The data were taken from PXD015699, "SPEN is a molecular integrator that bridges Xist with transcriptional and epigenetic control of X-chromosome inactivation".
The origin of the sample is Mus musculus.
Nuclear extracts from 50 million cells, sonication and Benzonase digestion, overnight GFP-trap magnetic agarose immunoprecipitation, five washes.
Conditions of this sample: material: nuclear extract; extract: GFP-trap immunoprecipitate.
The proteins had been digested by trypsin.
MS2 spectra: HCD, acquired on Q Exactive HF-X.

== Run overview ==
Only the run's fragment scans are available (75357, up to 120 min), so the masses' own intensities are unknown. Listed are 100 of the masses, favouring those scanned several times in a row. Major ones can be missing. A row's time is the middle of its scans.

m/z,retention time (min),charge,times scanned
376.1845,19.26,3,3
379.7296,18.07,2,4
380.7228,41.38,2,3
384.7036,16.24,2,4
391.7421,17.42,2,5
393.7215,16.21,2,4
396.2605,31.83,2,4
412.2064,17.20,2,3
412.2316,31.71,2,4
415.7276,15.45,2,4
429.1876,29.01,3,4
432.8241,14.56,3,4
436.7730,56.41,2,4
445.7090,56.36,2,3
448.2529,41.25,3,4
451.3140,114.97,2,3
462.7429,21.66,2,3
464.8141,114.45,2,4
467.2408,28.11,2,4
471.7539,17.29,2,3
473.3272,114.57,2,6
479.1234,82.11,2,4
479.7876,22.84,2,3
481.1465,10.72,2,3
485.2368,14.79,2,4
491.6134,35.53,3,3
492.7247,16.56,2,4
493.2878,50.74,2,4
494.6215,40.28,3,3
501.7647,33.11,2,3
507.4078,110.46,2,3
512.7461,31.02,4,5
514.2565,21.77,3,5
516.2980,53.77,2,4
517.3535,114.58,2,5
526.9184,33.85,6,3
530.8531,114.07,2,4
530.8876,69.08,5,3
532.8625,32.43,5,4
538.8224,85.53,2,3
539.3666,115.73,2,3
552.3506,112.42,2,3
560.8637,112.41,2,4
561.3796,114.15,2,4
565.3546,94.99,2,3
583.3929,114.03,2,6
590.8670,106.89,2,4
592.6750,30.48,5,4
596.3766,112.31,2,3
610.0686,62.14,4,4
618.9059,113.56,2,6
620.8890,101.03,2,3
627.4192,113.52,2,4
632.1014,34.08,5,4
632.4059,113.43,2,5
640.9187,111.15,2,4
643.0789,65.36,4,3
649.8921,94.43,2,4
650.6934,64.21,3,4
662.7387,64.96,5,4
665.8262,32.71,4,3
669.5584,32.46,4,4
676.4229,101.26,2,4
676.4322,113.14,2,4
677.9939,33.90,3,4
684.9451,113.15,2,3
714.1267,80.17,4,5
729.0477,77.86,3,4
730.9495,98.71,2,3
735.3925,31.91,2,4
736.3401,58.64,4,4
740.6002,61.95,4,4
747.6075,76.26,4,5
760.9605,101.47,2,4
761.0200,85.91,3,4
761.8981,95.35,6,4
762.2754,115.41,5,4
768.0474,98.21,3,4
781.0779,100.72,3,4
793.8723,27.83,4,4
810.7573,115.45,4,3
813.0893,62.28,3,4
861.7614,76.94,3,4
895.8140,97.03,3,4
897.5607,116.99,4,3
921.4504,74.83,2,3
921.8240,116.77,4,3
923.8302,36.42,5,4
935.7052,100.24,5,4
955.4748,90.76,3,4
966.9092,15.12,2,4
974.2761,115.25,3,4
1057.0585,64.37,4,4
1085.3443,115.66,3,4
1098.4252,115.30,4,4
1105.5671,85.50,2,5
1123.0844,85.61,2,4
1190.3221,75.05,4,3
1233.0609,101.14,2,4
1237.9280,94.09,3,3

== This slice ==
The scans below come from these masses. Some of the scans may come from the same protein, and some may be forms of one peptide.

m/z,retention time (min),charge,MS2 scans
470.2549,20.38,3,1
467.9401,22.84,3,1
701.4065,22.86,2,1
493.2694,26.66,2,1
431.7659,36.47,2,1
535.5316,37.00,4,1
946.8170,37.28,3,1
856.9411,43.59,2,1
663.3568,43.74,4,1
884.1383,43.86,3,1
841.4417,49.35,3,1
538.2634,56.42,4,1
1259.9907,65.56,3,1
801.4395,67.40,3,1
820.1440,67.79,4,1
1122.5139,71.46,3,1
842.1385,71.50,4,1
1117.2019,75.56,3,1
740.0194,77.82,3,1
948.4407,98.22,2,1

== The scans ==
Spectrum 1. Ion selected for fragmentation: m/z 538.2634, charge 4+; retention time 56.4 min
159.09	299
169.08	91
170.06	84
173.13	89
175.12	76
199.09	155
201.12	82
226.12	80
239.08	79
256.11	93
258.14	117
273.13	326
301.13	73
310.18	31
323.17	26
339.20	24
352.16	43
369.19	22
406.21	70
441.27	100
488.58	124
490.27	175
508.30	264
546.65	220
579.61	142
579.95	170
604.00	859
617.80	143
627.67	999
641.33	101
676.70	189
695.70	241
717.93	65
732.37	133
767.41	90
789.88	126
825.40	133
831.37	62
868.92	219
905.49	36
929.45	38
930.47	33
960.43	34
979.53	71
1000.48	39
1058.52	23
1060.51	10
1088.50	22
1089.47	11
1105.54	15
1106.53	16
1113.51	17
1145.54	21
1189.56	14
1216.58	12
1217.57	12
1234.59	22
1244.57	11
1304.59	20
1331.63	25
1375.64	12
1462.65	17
Assignment: NWLSADTKEERDLWMQK
Match confidence: high
Could also be: none
Source protein: Anillin (Anln, Q8K298)
Peak labels: {"406.21": "y3", "1105.54": "y8", "369.19": "y8^3", "1234.59": "y9", "617.80": "y9^2", "732.37": "y11^2", "488.58": "y11^3", "789.88": "y12^2", "825.40": "y13^2", "868.92": "y14^2", "579.61": "y14^3", "301.13": "b2", "258.14": "y2-NH3", "1216.58": "y9-H2O", "1217.57": "y9-NH3", "273.13": "a2", "159.09": "immonium W", "579.95": "y14^3+i"}

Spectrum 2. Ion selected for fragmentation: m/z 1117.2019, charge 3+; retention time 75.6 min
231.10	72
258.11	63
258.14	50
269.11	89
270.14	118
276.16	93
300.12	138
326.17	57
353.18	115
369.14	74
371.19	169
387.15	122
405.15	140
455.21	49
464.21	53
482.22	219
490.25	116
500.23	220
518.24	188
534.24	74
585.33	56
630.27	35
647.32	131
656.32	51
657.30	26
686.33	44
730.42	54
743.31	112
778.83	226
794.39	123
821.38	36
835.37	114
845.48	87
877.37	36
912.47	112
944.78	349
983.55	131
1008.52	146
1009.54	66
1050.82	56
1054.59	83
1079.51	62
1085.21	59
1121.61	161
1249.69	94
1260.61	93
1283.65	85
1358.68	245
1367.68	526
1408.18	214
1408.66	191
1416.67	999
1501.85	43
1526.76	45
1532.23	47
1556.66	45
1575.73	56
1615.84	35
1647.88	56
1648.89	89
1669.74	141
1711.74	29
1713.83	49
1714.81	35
Assignment: LSSTEPAGSTESEMTKSS[Phospho]PLKITLFLEEEK
Match confidence: low
Could also be: LSSTEPAGSTESEMTKS[Phospho]SPLKITLFLEEEK [very low]; LSSTEPAGSTES[Phospho]EMTKSSPLKITLFLEEEK [very low]
Source protein: Anillin (Anln, Q8K298), if the peptide is right
Peak labels for the leading candidate: {"534.24": "y4", "647.32": "y5", "794.39": "y6", "1008.52": "y8", "1121.61": "y9", "730.42": "y12^2", "1260.61": "y21^2", "1416.67": "y25^2", "1079.51": "y29^3", "518.24": "b5", "686.33": "b7", "258.14": "y2-H2O", "1283.65": "y23-H3PO4^2", "1367.68": "y25-H3PO4^2", "270.14": "b3-H2O", "371.19": "b4-H2O", "500.23": "b5-H2O", "490.25": "a5", "231.10": "internal TE"}

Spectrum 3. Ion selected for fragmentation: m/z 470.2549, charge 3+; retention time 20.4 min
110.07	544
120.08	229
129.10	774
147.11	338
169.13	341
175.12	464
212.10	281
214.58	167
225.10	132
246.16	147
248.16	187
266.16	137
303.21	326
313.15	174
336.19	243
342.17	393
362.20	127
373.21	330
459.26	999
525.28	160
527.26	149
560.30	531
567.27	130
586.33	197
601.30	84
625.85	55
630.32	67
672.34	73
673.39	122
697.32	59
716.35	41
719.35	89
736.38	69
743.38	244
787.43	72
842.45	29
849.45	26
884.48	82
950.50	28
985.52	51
Assignment: ASHKTPNITPNTK
Match confidence: high
Could also be: none
Source protein: Anillin (Anln, Q8K298)
Peak labels: {"147.11": "y1", "248.16": "y2", "362.20": "y3", "459.26": "y4", "560.30": "y5", "673.39": "y6", "787.43": "y7", "884.48": "y8", "985.52": "y9", "625.85": "y11^2", "525.28": "b5", "736.38": "b7", "849.45": "b8", "950.50": "b9", "129.10": "y1-H2O", "719.35": "b7-NH3", "212.10": "internal PN", "225.10": "internal SH", "266.16": "internal HK", "313.15": "internal TPN", "110.07": "immonium H"}

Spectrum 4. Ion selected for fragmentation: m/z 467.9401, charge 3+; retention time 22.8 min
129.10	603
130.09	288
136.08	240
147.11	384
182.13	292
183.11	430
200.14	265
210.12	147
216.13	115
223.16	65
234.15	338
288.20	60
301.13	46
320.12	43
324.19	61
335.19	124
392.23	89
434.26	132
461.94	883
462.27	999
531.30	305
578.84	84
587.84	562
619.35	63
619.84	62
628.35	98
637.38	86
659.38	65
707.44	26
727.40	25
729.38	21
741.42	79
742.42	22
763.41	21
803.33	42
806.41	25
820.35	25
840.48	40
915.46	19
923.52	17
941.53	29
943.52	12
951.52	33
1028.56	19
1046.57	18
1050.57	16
Assignment: QVIVRKEDVTSK
Match confidence: high
Could also be: none
Source protein: Anillin (Anln, Q8K298)
Peak labels: {"147.11": "y1", "234.15": "y2", "335.19": "y3", "434.26": "y4", "531.30": "y9^2", "587.84": "y10^2", "392.23": "y10^3", "637.38": "y11^2", "628.35": "b11^2", "129.10": "y1-H2O", "130.09": "y1-NH3", "216.13": "y2-H2O", "578.84": "y10-H2O^2", "210.12": "b2-H2O", "324.19": "b3-NH3", "619.35": "b11-H2O^2", "619.84": "b11-NH3^2", "200.14": "a2", "461.94": "prec-H2O^3", "462.27": "prec-NH3^3"}

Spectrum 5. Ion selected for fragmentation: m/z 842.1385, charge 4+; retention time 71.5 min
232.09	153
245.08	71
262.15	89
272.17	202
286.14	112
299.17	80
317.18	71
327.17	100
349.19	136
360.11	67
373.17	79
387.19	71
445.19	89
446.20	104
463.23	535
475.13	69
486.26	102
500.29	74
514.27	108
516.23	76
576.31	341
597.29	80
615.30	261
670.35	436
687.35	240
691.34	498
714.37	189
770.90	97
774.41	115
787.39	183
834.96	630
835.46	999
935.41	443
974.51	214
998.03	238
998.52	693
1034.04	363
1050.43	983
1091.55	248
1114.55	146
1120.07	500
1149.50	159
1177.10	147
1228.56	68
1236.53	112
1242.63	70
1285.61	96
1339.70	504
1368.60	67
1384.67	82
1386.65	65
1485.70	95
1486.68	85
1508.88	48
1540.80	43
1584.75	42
Assignment: VASDLEVEQNTEAVREVEMSVDDEDINSSR
Match confidence: high
Could also be: none
Source protein: Anillin (Anln, Q8K298)
Peak labels: {"262.15": "y2", "349.19": "y3", "463.23": "y4", "576.31": "y5", "691.34": "y6", "935.41": "y8", "1050.43": "y9", "1149.50": "y10", "1236.53": "y11", "373.17": "b4", "486.26": "b5", "615.30": "b6", "714.37": "b7", "1386.65": "b13", "1485.70": "b14", "446.20": "y4-NH3", "597.29": "b6-H2O", "360.11": "internal DDE", "387.19": "internal ASDL", "445.19": "internal SDLE", "475.13": "internal DDED", "514.27": "internal REVE"}

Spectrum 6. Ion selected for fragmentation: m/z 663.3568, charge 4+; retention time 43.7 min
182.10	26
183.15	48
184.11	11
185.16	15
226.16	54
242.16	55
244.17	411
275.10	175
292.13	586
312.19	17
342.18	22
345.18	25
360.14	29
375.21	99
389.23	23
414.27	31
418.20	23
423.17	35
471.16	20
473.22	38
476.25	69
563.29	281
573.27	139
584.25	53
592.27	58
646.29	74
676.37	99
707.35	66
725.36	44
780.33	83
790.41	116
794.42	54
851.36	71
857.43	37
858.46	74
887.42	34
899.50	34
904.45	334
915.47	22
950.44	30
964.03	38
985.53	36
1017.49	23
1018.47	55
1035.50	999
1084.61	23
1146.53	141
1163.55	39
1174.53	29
Assignment: none found
A peptide near this m/z would explain some peaks: YQMNNISTMPK, charge 2, m/z 663.81; its peaks: y2 244.17, b2 292.13, y3 375.21, b3 423.17, y4 476.25, y5 563.29, y6 676.37, y7 790.41, y8 904.45, y9 1035.50, y10 1163.55

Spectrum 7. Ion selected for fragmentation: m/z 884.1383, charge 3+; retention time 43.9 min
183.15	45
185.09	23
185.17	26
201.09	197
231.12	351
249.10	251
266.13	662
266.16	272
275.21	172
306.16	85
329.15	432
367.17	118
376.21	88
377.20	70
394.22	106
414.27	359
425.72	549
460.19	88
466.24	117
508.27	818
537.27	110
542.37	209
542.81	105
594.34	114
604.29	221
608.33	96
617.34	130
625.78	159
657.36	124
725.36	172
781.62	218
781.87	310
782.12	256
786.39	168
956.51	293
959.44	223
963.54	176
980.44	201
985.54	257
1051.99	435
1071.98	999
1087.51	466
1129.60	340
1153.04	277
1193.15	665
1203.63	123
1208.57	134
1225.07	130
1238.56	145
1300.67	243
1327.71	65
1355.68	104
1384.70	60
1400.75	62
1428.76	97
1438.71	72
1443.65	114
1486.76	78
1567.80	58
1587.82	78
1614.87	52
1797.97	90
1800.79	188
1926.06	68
Assignment: KHQTVASTPLTSVTDKVAENEPAVK
Match confidence: high
Could also be: none
Source protein: Anillin (Anln, Q8K298)
Peak labels: {"414.27": "y4", "657.36": "y6", "786.39": "y7", "956.51": "y9", "542.81": "y10^2", "1300.67": "y12", "1486.76": "y14", "1587.82": "y15", "1797.97": "y17", "1193.15": "y23^2", "266.16": "b2", "394.22": "b3", "594.34": "b5", "376.21": "b3-H2O", "377.20": "b3-NH3", "617.34": "b12-H2O^2", "367.17": "internal HQT", "466.24": "internal HQTV"}
Probably mixed in: AEQMASVQNAQRENAGDRADFWR, charge 3, m/z 884.08; its peaks: b2 201.09, b3 329.15, b4 460.19, y3 508.27, b17 1800.79

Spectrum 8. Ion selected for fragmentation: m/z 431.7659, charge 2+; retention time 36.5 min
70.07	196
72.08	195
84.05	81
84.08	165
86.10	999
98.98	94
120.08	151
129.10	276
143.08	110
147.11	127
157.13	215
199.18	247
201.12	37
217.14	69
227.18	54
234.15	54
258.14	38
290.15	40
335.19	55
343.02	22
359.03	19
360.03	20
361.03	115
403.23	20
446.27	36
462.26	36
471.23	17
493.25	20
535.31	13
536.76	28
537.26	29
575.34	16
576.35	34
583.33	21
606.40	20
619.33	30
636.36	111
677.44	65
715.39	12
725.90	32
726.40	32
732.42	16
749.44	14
Assignment: LLTSITSK
Match confidence: high
Could also be: none
Source protein: Anillin (Anln, Q8K298)
Peak labels: {"147.11": "y1", "234.15": "y2", "335.19": "y3", "535.31": "y5", "636.36": "y6", "749.44": "y7", "227.18": "b2", "129.10": "y1-H2O", "619.33": "y6-NH3", "732.42": "y7-NH3", "199.18": "a2", "201.12": "internal SI", "84.08": "immonium K-NH3", "86.10": "immonium L/I"}

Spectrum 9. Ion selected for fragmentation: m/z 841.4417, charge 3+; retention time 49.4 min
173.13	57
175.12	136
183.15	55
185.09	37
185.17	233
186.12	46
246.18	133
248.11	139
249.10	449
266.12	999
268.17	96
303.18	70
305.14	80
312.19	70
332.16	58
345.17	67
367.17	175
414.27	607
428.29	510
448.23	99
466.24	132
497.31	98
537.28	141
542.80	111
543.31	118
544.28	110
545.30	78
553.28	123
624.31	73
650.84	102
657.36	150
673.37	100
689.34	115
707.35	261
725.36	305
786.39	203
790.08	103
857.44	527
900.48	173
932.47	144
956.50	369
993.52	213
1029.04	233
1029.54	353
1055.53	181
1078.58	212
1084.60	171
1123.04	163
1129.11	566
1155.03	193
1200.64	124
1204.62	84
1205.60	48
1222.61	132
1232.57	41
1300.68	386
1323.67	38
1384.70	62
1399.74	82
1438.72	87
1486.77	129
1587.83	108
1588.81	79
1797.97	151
Against scan 7, this peptide measures about 128.09 Da lighter. Recurring here: that scan's y6, y7, y9, y10^2, y12, y14, y15 and y17. Shifted by that mass, divided by the ion's charge: scan 7's b3 to 266.12 (b2 here), b5 to 466.24 (b4 here), y23^2 to 1129.11 (y22^2 here).
Assignment: HQTVASTPLTSVTDKVAENEPAVK
Match confidence: high
Could also be: none
Source protein: Anillin (Anln, Q8K298)
Peak labels: {"246.18": "y2", "414.27": "y4", "543.31": "y5", "657.36": "y6", "786.39": "y7", "857.44": "y8", "956.50": "y9", "1084.60": "y10", "542.80": "y10^2", "1300.68": "y12", "650.84": "y12^2", "1399.74": "y13", "1486.77": "y14", "1587.83": "y15", "1797.97": "y17", "993.52": "y19^2", "1029.04": "y20^2", "1078.58": "y21^2", "1129.11": "y22^2", "266.12": "b2", "367.17": "b3", "466.24": "b4", "537.28": "b5", "624.31": "b6", "725.36": "b7", "1438.72": "b14", "248.11": "b2-H2O", "249.10": "b2-NH3", "448.23": "b4-H2O", "707.35": "b7-H2O", "553.28": "b11-H2O^2", "268.17": "internal PAV", "312.19": "internal TPL", "1029.54": "y20^2+i"}

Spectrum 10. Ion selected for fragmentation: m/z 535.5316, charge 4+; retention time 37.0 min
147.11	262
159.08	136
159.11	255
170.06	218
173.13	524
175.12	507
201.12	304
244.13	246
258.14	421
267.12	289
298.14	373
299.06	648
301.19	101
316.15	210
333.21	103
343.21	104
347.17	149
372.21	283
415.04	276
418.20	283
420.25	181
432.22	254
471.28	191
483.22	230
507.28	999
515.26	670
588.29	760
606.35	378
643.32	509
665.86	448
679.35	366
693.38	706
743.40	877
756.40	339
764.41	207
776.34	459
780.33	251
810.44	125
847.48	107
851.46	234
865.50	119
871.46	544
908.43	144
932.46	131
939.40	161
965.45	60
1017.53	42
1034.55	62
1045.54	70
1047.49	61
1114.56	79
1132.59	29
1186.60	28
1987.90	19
Assignment: KDPSSNAAHGPLLSASVSSSVK
Match confidence: high
Could also be: none
Source protein: Anillin (Anln, Q8K298)
Peak labels: {"147.11": "y1", "333.21": "y3", "420.25": "y4", "507.28": "y5", "606.35": "y6", "693.38": "y7", "764.41": "y8", "244.13": "b2", "908.43": "b9", "965.45": "b10", "483.22": "b10^2", "588.29": "b12^2", "679.35": "b14-H2O^2", "258.14": "internal ASV"}

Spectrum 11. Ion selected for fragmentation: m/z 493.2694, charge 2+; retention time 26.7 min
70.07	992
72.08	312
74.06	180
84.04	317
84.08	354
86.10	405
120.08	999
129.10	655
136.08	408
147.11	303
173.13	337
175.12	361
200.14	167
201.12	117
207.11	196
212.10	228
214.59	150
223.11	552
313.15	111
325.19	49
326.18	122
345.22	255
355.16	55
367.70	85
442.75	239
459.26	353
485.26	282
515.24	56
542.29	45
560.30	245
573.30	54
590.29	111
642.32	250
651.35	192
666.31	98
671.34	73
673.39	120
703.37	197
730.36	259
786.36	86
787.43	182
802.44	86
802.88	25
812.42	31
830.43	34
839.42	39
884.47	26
Relative to scan 3, the neutral mass is about 423.22 Da lighter. Recurring here: scan 3's y1, y4, y5, y6 and y7. Moved by the same mass: that scan's b7 to 313.15 (b3 here).
Assignment: TPNITPNTK
Match confidence: high
Could also be: none
Source protein: Anillin (Anln, Q8K298)
Peak labels: {"147.11": "y1", "459.26": "y4", "560.30": "y5", "673.39": "y6", "787.43": "y7", "442.75": "y8^2", "313.15": "b3", "839.42": "b8", "129.10": "y1-H2O", "542.29": "y5-H2O", "74.06": "a1", "325.19": "internal PNI", "70.07": "immonium P", "84.08": "immonium K-NH3", "86.10": "immonium L/I"}

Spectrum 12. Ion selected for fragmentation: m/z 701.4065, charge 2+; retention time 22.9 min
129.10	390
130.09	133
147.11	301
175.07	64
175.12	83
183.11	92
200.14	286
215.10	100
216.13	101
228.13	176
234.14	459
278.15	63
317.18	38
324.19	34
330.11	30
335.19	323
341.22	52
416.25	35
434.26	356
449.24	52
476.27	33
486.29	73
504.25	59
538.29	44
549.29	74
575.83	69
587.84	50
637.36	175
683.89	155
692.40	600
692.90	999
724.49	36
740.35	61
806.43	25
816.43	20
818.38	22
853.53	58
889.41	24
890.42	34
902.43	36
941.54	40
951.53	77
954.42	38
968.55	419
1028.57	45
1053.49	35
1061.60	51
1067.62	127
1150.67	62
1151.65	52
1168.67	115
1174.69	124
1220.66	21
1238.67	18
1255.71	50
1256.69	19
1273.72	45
The same neutral mass as scan 4, in a different charge state and at about the same time. The peaks in common include scan 4's y1, y2, y3, y4 and y10^2.
Assignment: QVIVRKEDVTSK
Match confidence: high
Could also be: none
Source protein: Anillin (Anln, Q8K298)
Peak labels: {"147.11": "y1", "234.14": "y2", "335.19": "y3", "434.26": "y4", "549.29": "y5", "806.43": "y7", "1061.60": "y9", "1174.69": "y10", "587.84": "y10^2", "228.13": "b2", "341.22": "b3", "853.53": "b7", "968.55": "b8", "1067.62": "b9", "1168.67": "b10", "129.10": "y1-H2O", "130.09": "y1-NH3", "216.13": "y2-H2O", "317.18": "y3-H2O", "416.25": "y4-H2O", "324.19": "b3-NH3", "951.53": "b8-NH3", "476.27": "b8-NH3^2", "1150.67": "b10-H2O", "1151.65": "b10-NH3", "575.83": "b10-H2O^2", "1238.67": "b11-NH3", "200.14": "a2", "692.40": "prec-H2O^2", "692.90": "prec-NH3^2"}

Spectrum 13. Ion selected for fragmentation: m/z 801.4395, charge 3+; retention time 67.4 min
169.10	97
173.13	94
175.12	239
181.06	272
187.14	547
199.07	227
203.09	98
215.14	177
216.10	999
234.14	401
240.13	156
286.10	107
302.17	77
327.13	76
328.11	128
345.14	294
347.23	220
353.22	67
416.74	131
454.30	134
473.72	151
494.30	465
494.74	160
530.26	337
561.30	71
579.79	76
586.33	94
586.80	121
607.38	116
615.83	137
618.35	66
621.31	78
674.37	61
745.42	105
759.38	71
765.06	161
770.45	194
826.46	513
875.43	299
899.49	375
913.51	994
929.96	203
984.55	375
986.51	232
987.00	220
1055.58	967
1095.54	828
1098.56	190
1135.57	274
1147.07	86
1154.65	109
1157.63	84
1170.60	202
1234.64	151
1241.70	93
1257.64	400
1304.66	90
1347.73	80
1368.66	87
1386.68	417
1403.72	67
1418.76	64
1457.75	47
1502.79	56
Assignment: QAKPPAPAAISESVAAPAALLSADR
Match confidence: fairly high
Could also be: none
Source protein: Anillin (Anln, Q8K298)
Peak labels: {"175.12": "y1", "561.30": "y5", "674.37": "y6", "745.42": "y7", "913.51": "y9", "984.55": "y10", "1055.58": "y11", "1154.65": "y12", "1241.70": "y13", "1457.75": "y15", "416.74": "b9^2", "1347.73": "b14", "1418.76": "b15", "216.10": "y4-NH3^2", "615.83": "b13-H2O^2", "240.13": "internal APA", "353.22": "internal PAAI"}
Probably mixed in: SQESDGVEYIFISK, charge 2, m/z 801.39; its peaks: y2 234.14, b3 345.14, y3 347.23, y4 494.30, y5 607.38, y6 770.45, y7 899.49, y10 1170.60, y11 1257.64, y12 1386.68

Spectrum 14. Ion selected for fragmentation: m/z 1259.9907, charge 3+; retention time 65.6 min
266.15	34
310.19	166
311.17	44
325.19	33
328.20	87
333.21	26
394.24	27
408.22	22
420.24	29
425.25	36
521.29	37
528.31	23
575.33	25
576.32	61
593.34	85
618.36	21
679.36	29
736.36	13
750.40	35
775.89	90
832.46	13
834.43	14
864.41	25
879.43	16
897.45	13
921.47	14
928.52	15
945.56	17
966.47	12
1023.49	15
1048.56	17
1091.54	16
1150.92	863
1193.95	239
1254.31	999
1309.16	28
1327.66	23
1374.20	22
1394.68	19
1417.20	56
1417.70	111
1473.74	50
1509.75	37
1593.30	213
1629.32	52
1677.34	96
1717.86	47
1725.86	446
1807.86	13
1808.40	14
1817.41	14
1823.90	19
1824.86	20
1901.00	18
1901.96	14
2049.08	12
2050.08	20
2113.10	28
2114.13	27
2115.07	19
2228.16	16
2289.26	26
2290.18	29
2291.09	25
Assignment: QAKPPAPAAISESVAAPAALLSADRGLNSGSEASATSSVK
Match confidence: fairly high
Could also be: none
Source protein: Anillin (Anln, Q8K298)
Peak labels: {"333.21": "y3", "420.24": "y4", "521.29": "y5", "679.36": "y7", "750.40": "y8", "879.43": "y9", "966.47": "y10", "1023.49": "y11", "1394.68": "y15", "775.89": "y16^2", "1823.90": "y19", "2050.08": "y21", "1309.16": "y28^2", "1417.20": "y30^2", "1473.74": "y31^2", "1593.30": "y34^2", "1677.34": "y36^2", "1725.86": "y37^2", "1150.92": "y37^3", "328.20": "b3", "425.25": "b4", "593.34": "b6", "832.46": "b9", "945.56": "b10", "2228.16": "b24", "1629.32": "b35^2", "310.19": "b3-H2O", "311.17": "b3-NH3", "408.22": "b4-NH3", "575.33": "b6-H2O", "576.32": "b6-NH3", "928.52": "b10-NH3", "1048.56": "b23-NH3^2", "1254.31": "prec-NH3^3", "266.15": "internal PPA", "394.24": "internal AKPP", "1417.70": "y30^2+i"}

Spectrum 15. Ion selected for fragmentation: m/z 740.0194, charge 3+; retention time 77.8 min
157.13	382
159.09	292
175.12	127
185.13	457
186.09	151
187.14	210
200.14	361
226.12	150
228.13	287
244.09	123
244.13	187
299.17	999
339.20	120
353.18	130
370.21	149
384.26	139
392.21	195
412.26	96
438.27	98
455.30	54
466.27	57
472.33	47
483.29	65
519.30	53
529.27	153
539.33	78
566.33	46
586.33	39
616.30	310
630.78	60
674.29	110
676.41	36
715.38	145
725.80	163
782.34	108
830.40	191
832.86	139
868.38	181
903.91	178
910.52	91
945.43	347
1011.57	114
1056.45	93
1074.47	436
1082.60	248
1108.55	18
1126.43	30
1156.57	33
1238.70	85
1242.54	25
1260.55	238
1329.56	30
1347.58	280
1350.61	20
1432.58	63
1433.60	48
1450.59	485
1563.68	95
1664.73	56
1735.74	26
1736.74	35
Assignment: LANLAATICSWEDDVSHSSAK
Match confidence: high
Could also be: none
Source protein: Anillin (Anln, Q8K298)
Peak labels: {"392.21": "y4", "529.27": "y5", "616.30": "y6", "715.38": "y7", "830.40": "y8", "945.43": "y9", "1074.47": "y10", "1260.55": "y11", "630.78": "y11^2", "1347.58": "y12", "674.29": "y12^2", "1450.59": "y13", "725.80": "y13^2", "1563.68": "y14", "782.34": "y14^2", "1664.73": "y15", "832.86": "y15^2", "868.38": "y16^2", "903.91": "y17^2", "185.13": "b2", "299.17": "b3", "412.26": "b4", "483.29": "b5", "200.14": "y2-H2O", "1056.45": "y10-H2O", "1242.54": "y11-H2O", "1329.56": "y12-H2O", "1432.58": "y13-H2O", "466.27": "b5-NH3", "157.13": "a2", "384.26": "a4", "455.30": "a5", "186.09": "internal AN", "226.12": "internal AAT-H2O", "228.13": "internal NL", "244.13": "internal AAT", "370.21": "internal ANLA", "159.09": "immonium W"}

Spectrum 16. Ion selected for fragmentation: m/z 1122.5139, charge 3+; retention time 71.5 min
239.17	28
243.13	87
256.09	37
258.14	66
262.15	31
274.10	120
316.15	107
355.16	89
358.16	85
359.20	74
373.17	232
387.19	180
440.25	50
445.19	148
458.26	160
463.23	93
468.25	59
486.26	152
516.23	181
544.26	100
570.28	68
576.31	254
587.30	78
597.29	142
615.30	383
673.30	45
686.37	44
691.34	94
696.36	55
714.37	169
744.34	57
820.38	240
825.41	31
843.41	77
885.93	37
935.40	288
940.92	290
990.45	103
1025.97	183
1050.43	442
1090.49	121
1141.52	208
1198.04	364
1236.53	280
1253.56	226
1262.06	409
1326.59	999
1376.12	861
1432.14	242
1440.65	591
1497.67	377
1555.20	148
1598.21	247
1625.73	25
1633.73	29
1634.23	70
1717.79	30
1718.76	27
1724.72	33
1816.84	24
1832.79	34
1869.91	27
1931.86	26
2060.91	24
The same neutral mass as scan 5, at another charge and at about the same time. Shared peaks include scan 5's b7, y2, y4, y5, y6, y8, y9 and y11.
Assignment: VASDLEVEQNTEAVREVEMSVDDEDINSSR
Match confidence: high
Could also be: none
Source protein: Anillin (Anln, Q8K298)
Peak labels: {"262.15": "y2", "463.23": "y4", "576.31": "y5", "691.34": "y6", "820.38": "y7", "935.40": "y8", "1050.43": "y9", "1236.53": "y11", "1724.72": "y15", "940.92": "y16^2", "990.45": "y17^2", "1025.97": "y18^2", "1090.49": "y19^2", "1198.04": "y21^2", "1262.06": "y22^2", "1326.59": "y23^2", "1376.12": "y24^2", "1440.65": "y25^2", "1598.21": "y28^2", "1633.73": "y29^2", "258.14": "b3", "373.17": "b4", "486.26": "b5", "615.30": "b6", "714.37": "b7", "843.41": "b8", "885.93": "b16^2", "1869.91": "b17", "1253.56": "y22-NH3^2", "1432.14": "y25-NH3^2", "355.16": "b4-H2O", "468.25": "b5-H2O", "597.29": "b6-H2O", "696.36": "b7-H2O", "458.26": "a5", "587.30": "a6", "686.37": "a7", "243.13": "internal LE", "256.09": "internal ASD-H2O", "274.10": "internal ASD", "316.15": "internal SDL", "358.16": "internal DLE", "387.19": "internal ASDL", "445.19": "internal SDLE", "1634.23": "y29^2+i"}

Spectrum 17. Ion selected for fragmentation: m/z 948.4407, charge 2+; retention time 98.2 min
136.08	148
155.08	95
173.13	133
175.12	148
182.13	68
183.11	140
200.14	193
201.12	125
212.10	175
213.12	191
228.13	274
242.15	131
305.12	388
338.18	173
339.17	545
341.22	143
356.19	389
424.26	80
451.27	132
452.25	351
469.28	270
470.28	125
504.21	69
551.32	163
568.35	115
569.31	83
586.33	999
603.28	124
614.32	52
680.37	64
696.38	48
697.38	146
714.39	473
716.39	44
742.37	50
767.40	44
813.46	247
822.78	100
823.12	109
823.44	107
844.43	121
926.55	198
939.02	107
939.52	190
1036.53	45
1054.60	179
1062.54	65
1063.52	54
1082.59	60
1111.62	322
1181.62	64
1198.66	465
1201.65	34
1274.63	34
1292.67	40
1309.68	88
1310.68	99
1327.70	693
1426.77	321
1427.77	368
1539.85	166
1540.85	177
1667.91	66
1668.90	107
Assignment: unknown

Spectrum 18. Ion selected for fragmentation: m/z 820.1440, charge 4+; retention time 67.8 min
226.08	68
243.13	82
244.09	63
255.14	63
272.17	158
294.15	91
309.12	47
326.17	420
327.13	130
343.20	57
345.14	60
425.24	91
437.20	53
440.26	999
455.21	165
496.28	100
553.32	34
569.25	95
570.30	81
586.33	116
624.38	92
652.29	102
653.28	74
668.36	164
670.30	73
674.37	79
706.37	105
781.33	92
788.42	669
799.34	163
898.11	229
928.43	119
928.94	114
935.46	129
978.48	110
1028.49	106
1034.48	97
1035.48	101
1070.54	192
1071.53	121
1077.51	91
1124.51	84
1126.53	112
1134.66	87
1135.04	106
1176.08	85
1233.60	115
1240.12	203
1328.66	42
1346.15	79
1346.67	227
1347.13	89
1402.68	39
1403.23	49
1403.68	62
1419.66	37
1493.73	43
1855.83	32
Assignment: unknown

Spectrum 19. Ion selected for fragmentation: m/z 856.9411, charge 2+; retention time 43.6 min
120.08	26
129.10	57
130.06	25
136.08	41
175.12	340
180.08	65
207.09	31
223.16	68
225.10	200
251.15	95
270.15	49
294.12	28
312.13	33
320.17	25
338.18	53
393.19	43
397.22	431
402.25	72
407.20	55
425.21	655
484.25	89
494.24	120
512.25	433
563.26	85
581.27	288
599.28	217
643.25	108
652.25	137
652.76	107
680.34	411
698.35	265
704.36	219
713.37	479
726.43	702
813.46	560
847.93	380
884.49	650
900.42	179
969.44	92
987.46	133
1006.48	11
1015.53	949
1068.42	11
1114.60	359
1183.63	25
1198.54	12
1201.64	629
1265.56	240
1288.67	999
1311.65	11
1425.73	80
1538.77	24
Assignment: SSLHSSVMASPGGLGAVR
Match confidence: high
Could also be: none
Source protein: Anillin (Anln, Q8K298)
Peak labels: {"175.12": "y1", "402.25": "y4", "726.43": "y8", "813.46": "y9", "884.49": "y10", "1015.53": "y11", "1114.60": "y12", "1201.64": "y13", "1288.67": "y14", "1425.73": "y15", "713.37": "y15^2", "425.21": "b4", "512.25": "b5", "599.28": "b6", "698.35": "b7", "900.42": "b9", "987.46": "b10", "494.24": "b10^2", "1311.65": "b14", "1538.77": "b17", "1183.63": "y13-H2O", "704.36": "y15-H2O^2", "270.15": "b3-H2O", "407.20": "b4-H2O", "581.27": "b6-H2O", "680.34": "b7-H2O", "969.44": "b10-H2O", "397.22": "a4", "484.25": "a5", "847.93": "prec-H2O^2", "207.09": "internal HS-H2O", "223.16": "internal LH-CO", "225.10": "internal HS", "251.15": "internal LH", "294.12": "internal HSS-H2O", "312.13": "internal HSS", "320.17": "internal SLH-H2O", "338.18": "internal SLH"}

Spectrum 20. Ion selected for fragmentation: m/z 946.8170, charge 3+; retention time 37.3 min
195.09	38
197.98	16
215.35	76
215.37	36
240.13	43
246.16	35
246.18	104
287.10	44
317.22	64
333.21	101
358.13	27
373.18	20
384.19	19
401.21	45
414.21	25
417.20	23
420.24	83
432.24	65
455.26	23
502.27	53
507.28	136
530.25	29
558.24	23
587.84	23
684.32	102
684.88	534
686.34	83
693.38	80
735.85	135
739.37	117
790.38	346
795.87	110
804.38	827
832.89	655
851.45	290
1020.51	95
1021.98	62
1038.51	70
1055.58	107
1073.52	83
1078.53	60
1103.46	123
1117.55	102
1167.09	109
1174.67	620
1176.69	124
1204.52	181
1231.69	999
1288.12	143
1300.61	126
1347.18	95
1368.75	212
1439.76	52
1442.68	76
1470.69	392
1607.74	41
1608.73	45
Compared with scan 10, the neutral mass is about 699.33 Da heavier. Shared peaks include scan 10's y3, y4, y5 and y7. Shifted by that mass, divided by the ion's charge: scan 10's b9 to 1607.74 (b16 here), b10^2 to 832.89 (b17^2 here).
Assignment: DGNASVRKDPSSNAAHGPLLSASVSSSVK
Match confidence: fairly high
Could also be: none
Source protein: Anillin (Anln, Q8K298)
Peak labels: {"246.18": "y2", "333.21": "y3", "420.24": "y4", "507.28": "y5", "693.38": "y7", "851.45": "y9", "1174.67": "y12", "587.84": "y12^2", "1231.69": "y13", "1368.75": "y14", "684.88": "y14^2", "287.10": "b3", "358.13": "b4", "1470.69": "b15", "735.85": "b15^2", "1607.74": "b16", "804.38": "b16^2", "832.89": "b17^2", "795.87": "b16-NH3^2", "1288.12": "b27-H2O^2", "195.09": "internal HG", "1608.73": "b16+i"}

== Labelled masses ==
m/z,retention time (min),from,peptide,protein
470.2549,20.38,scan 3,ASHKTPNITPNTK,Anln
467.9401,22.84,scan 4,QVIVRKEDVTSK,Anln
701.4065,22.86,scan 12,QVIVRKEDVTSK,Anln
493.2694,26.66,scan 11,TPNITPNTK,Anln
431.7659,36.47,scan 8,LLTSITSK,Anln
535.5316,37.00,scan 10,KDPSSNAAHGPLLSASVSSSVK,Anln
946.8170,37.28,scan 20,DGNASVRKDPSSNAAHGPLLSASVSSSVK,Anln
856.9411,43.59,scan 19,SSLHSSVMASPGGLGAVR,Anln
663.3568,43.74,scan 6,unknown,-
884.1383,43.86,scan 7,KHQTVASTPLTSVTDKVAENEPAVK,Anln
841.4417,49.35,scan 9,HQTVASTPLTSVTDKVAENEPAVK,Anln
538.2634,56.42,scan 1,NWLSADTKEERDLWMQK,Anln
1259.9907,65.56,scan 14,QAKPPAPAAISESVAAPAALLSADRGLNSGSEASATSSVK,Anln
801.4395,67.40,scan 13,QAKPPAPAAISESVAAPAALLSADR,Anln
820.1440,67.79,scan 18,unknown,-
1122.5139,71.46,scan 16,VASDLEVEQNTEAVREVEMSVDDEDINSSR,Anln
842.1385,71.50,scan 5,VASDLEVEQNTEAVREVEMSVDDEDINSSR,Anln
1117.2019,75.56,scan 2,LSSTEPAGSTESEMTKSS[Phospho]PLKITLFLEEEK (uncertain),"Anln, if the peptide is right"
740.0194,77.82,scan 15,LANLAATICSWEDDVSHSSAK,Anln
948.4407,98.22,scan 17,unknown,-

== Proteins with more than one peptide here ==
- Scans 1, 3, 4, 5, 7, 8, 9, 10, 11, 12, 13, 14, 15, 16, 19 and 20: 14 peptides of Anillin (Anln, Q8K298). These scans cover residues 103-142, 200-220, 262-290, 388-400, 471-495, 529-558, 686-697, 907-932 and 1082-1098 of its 1121 residues. Scan 2 may belong here too.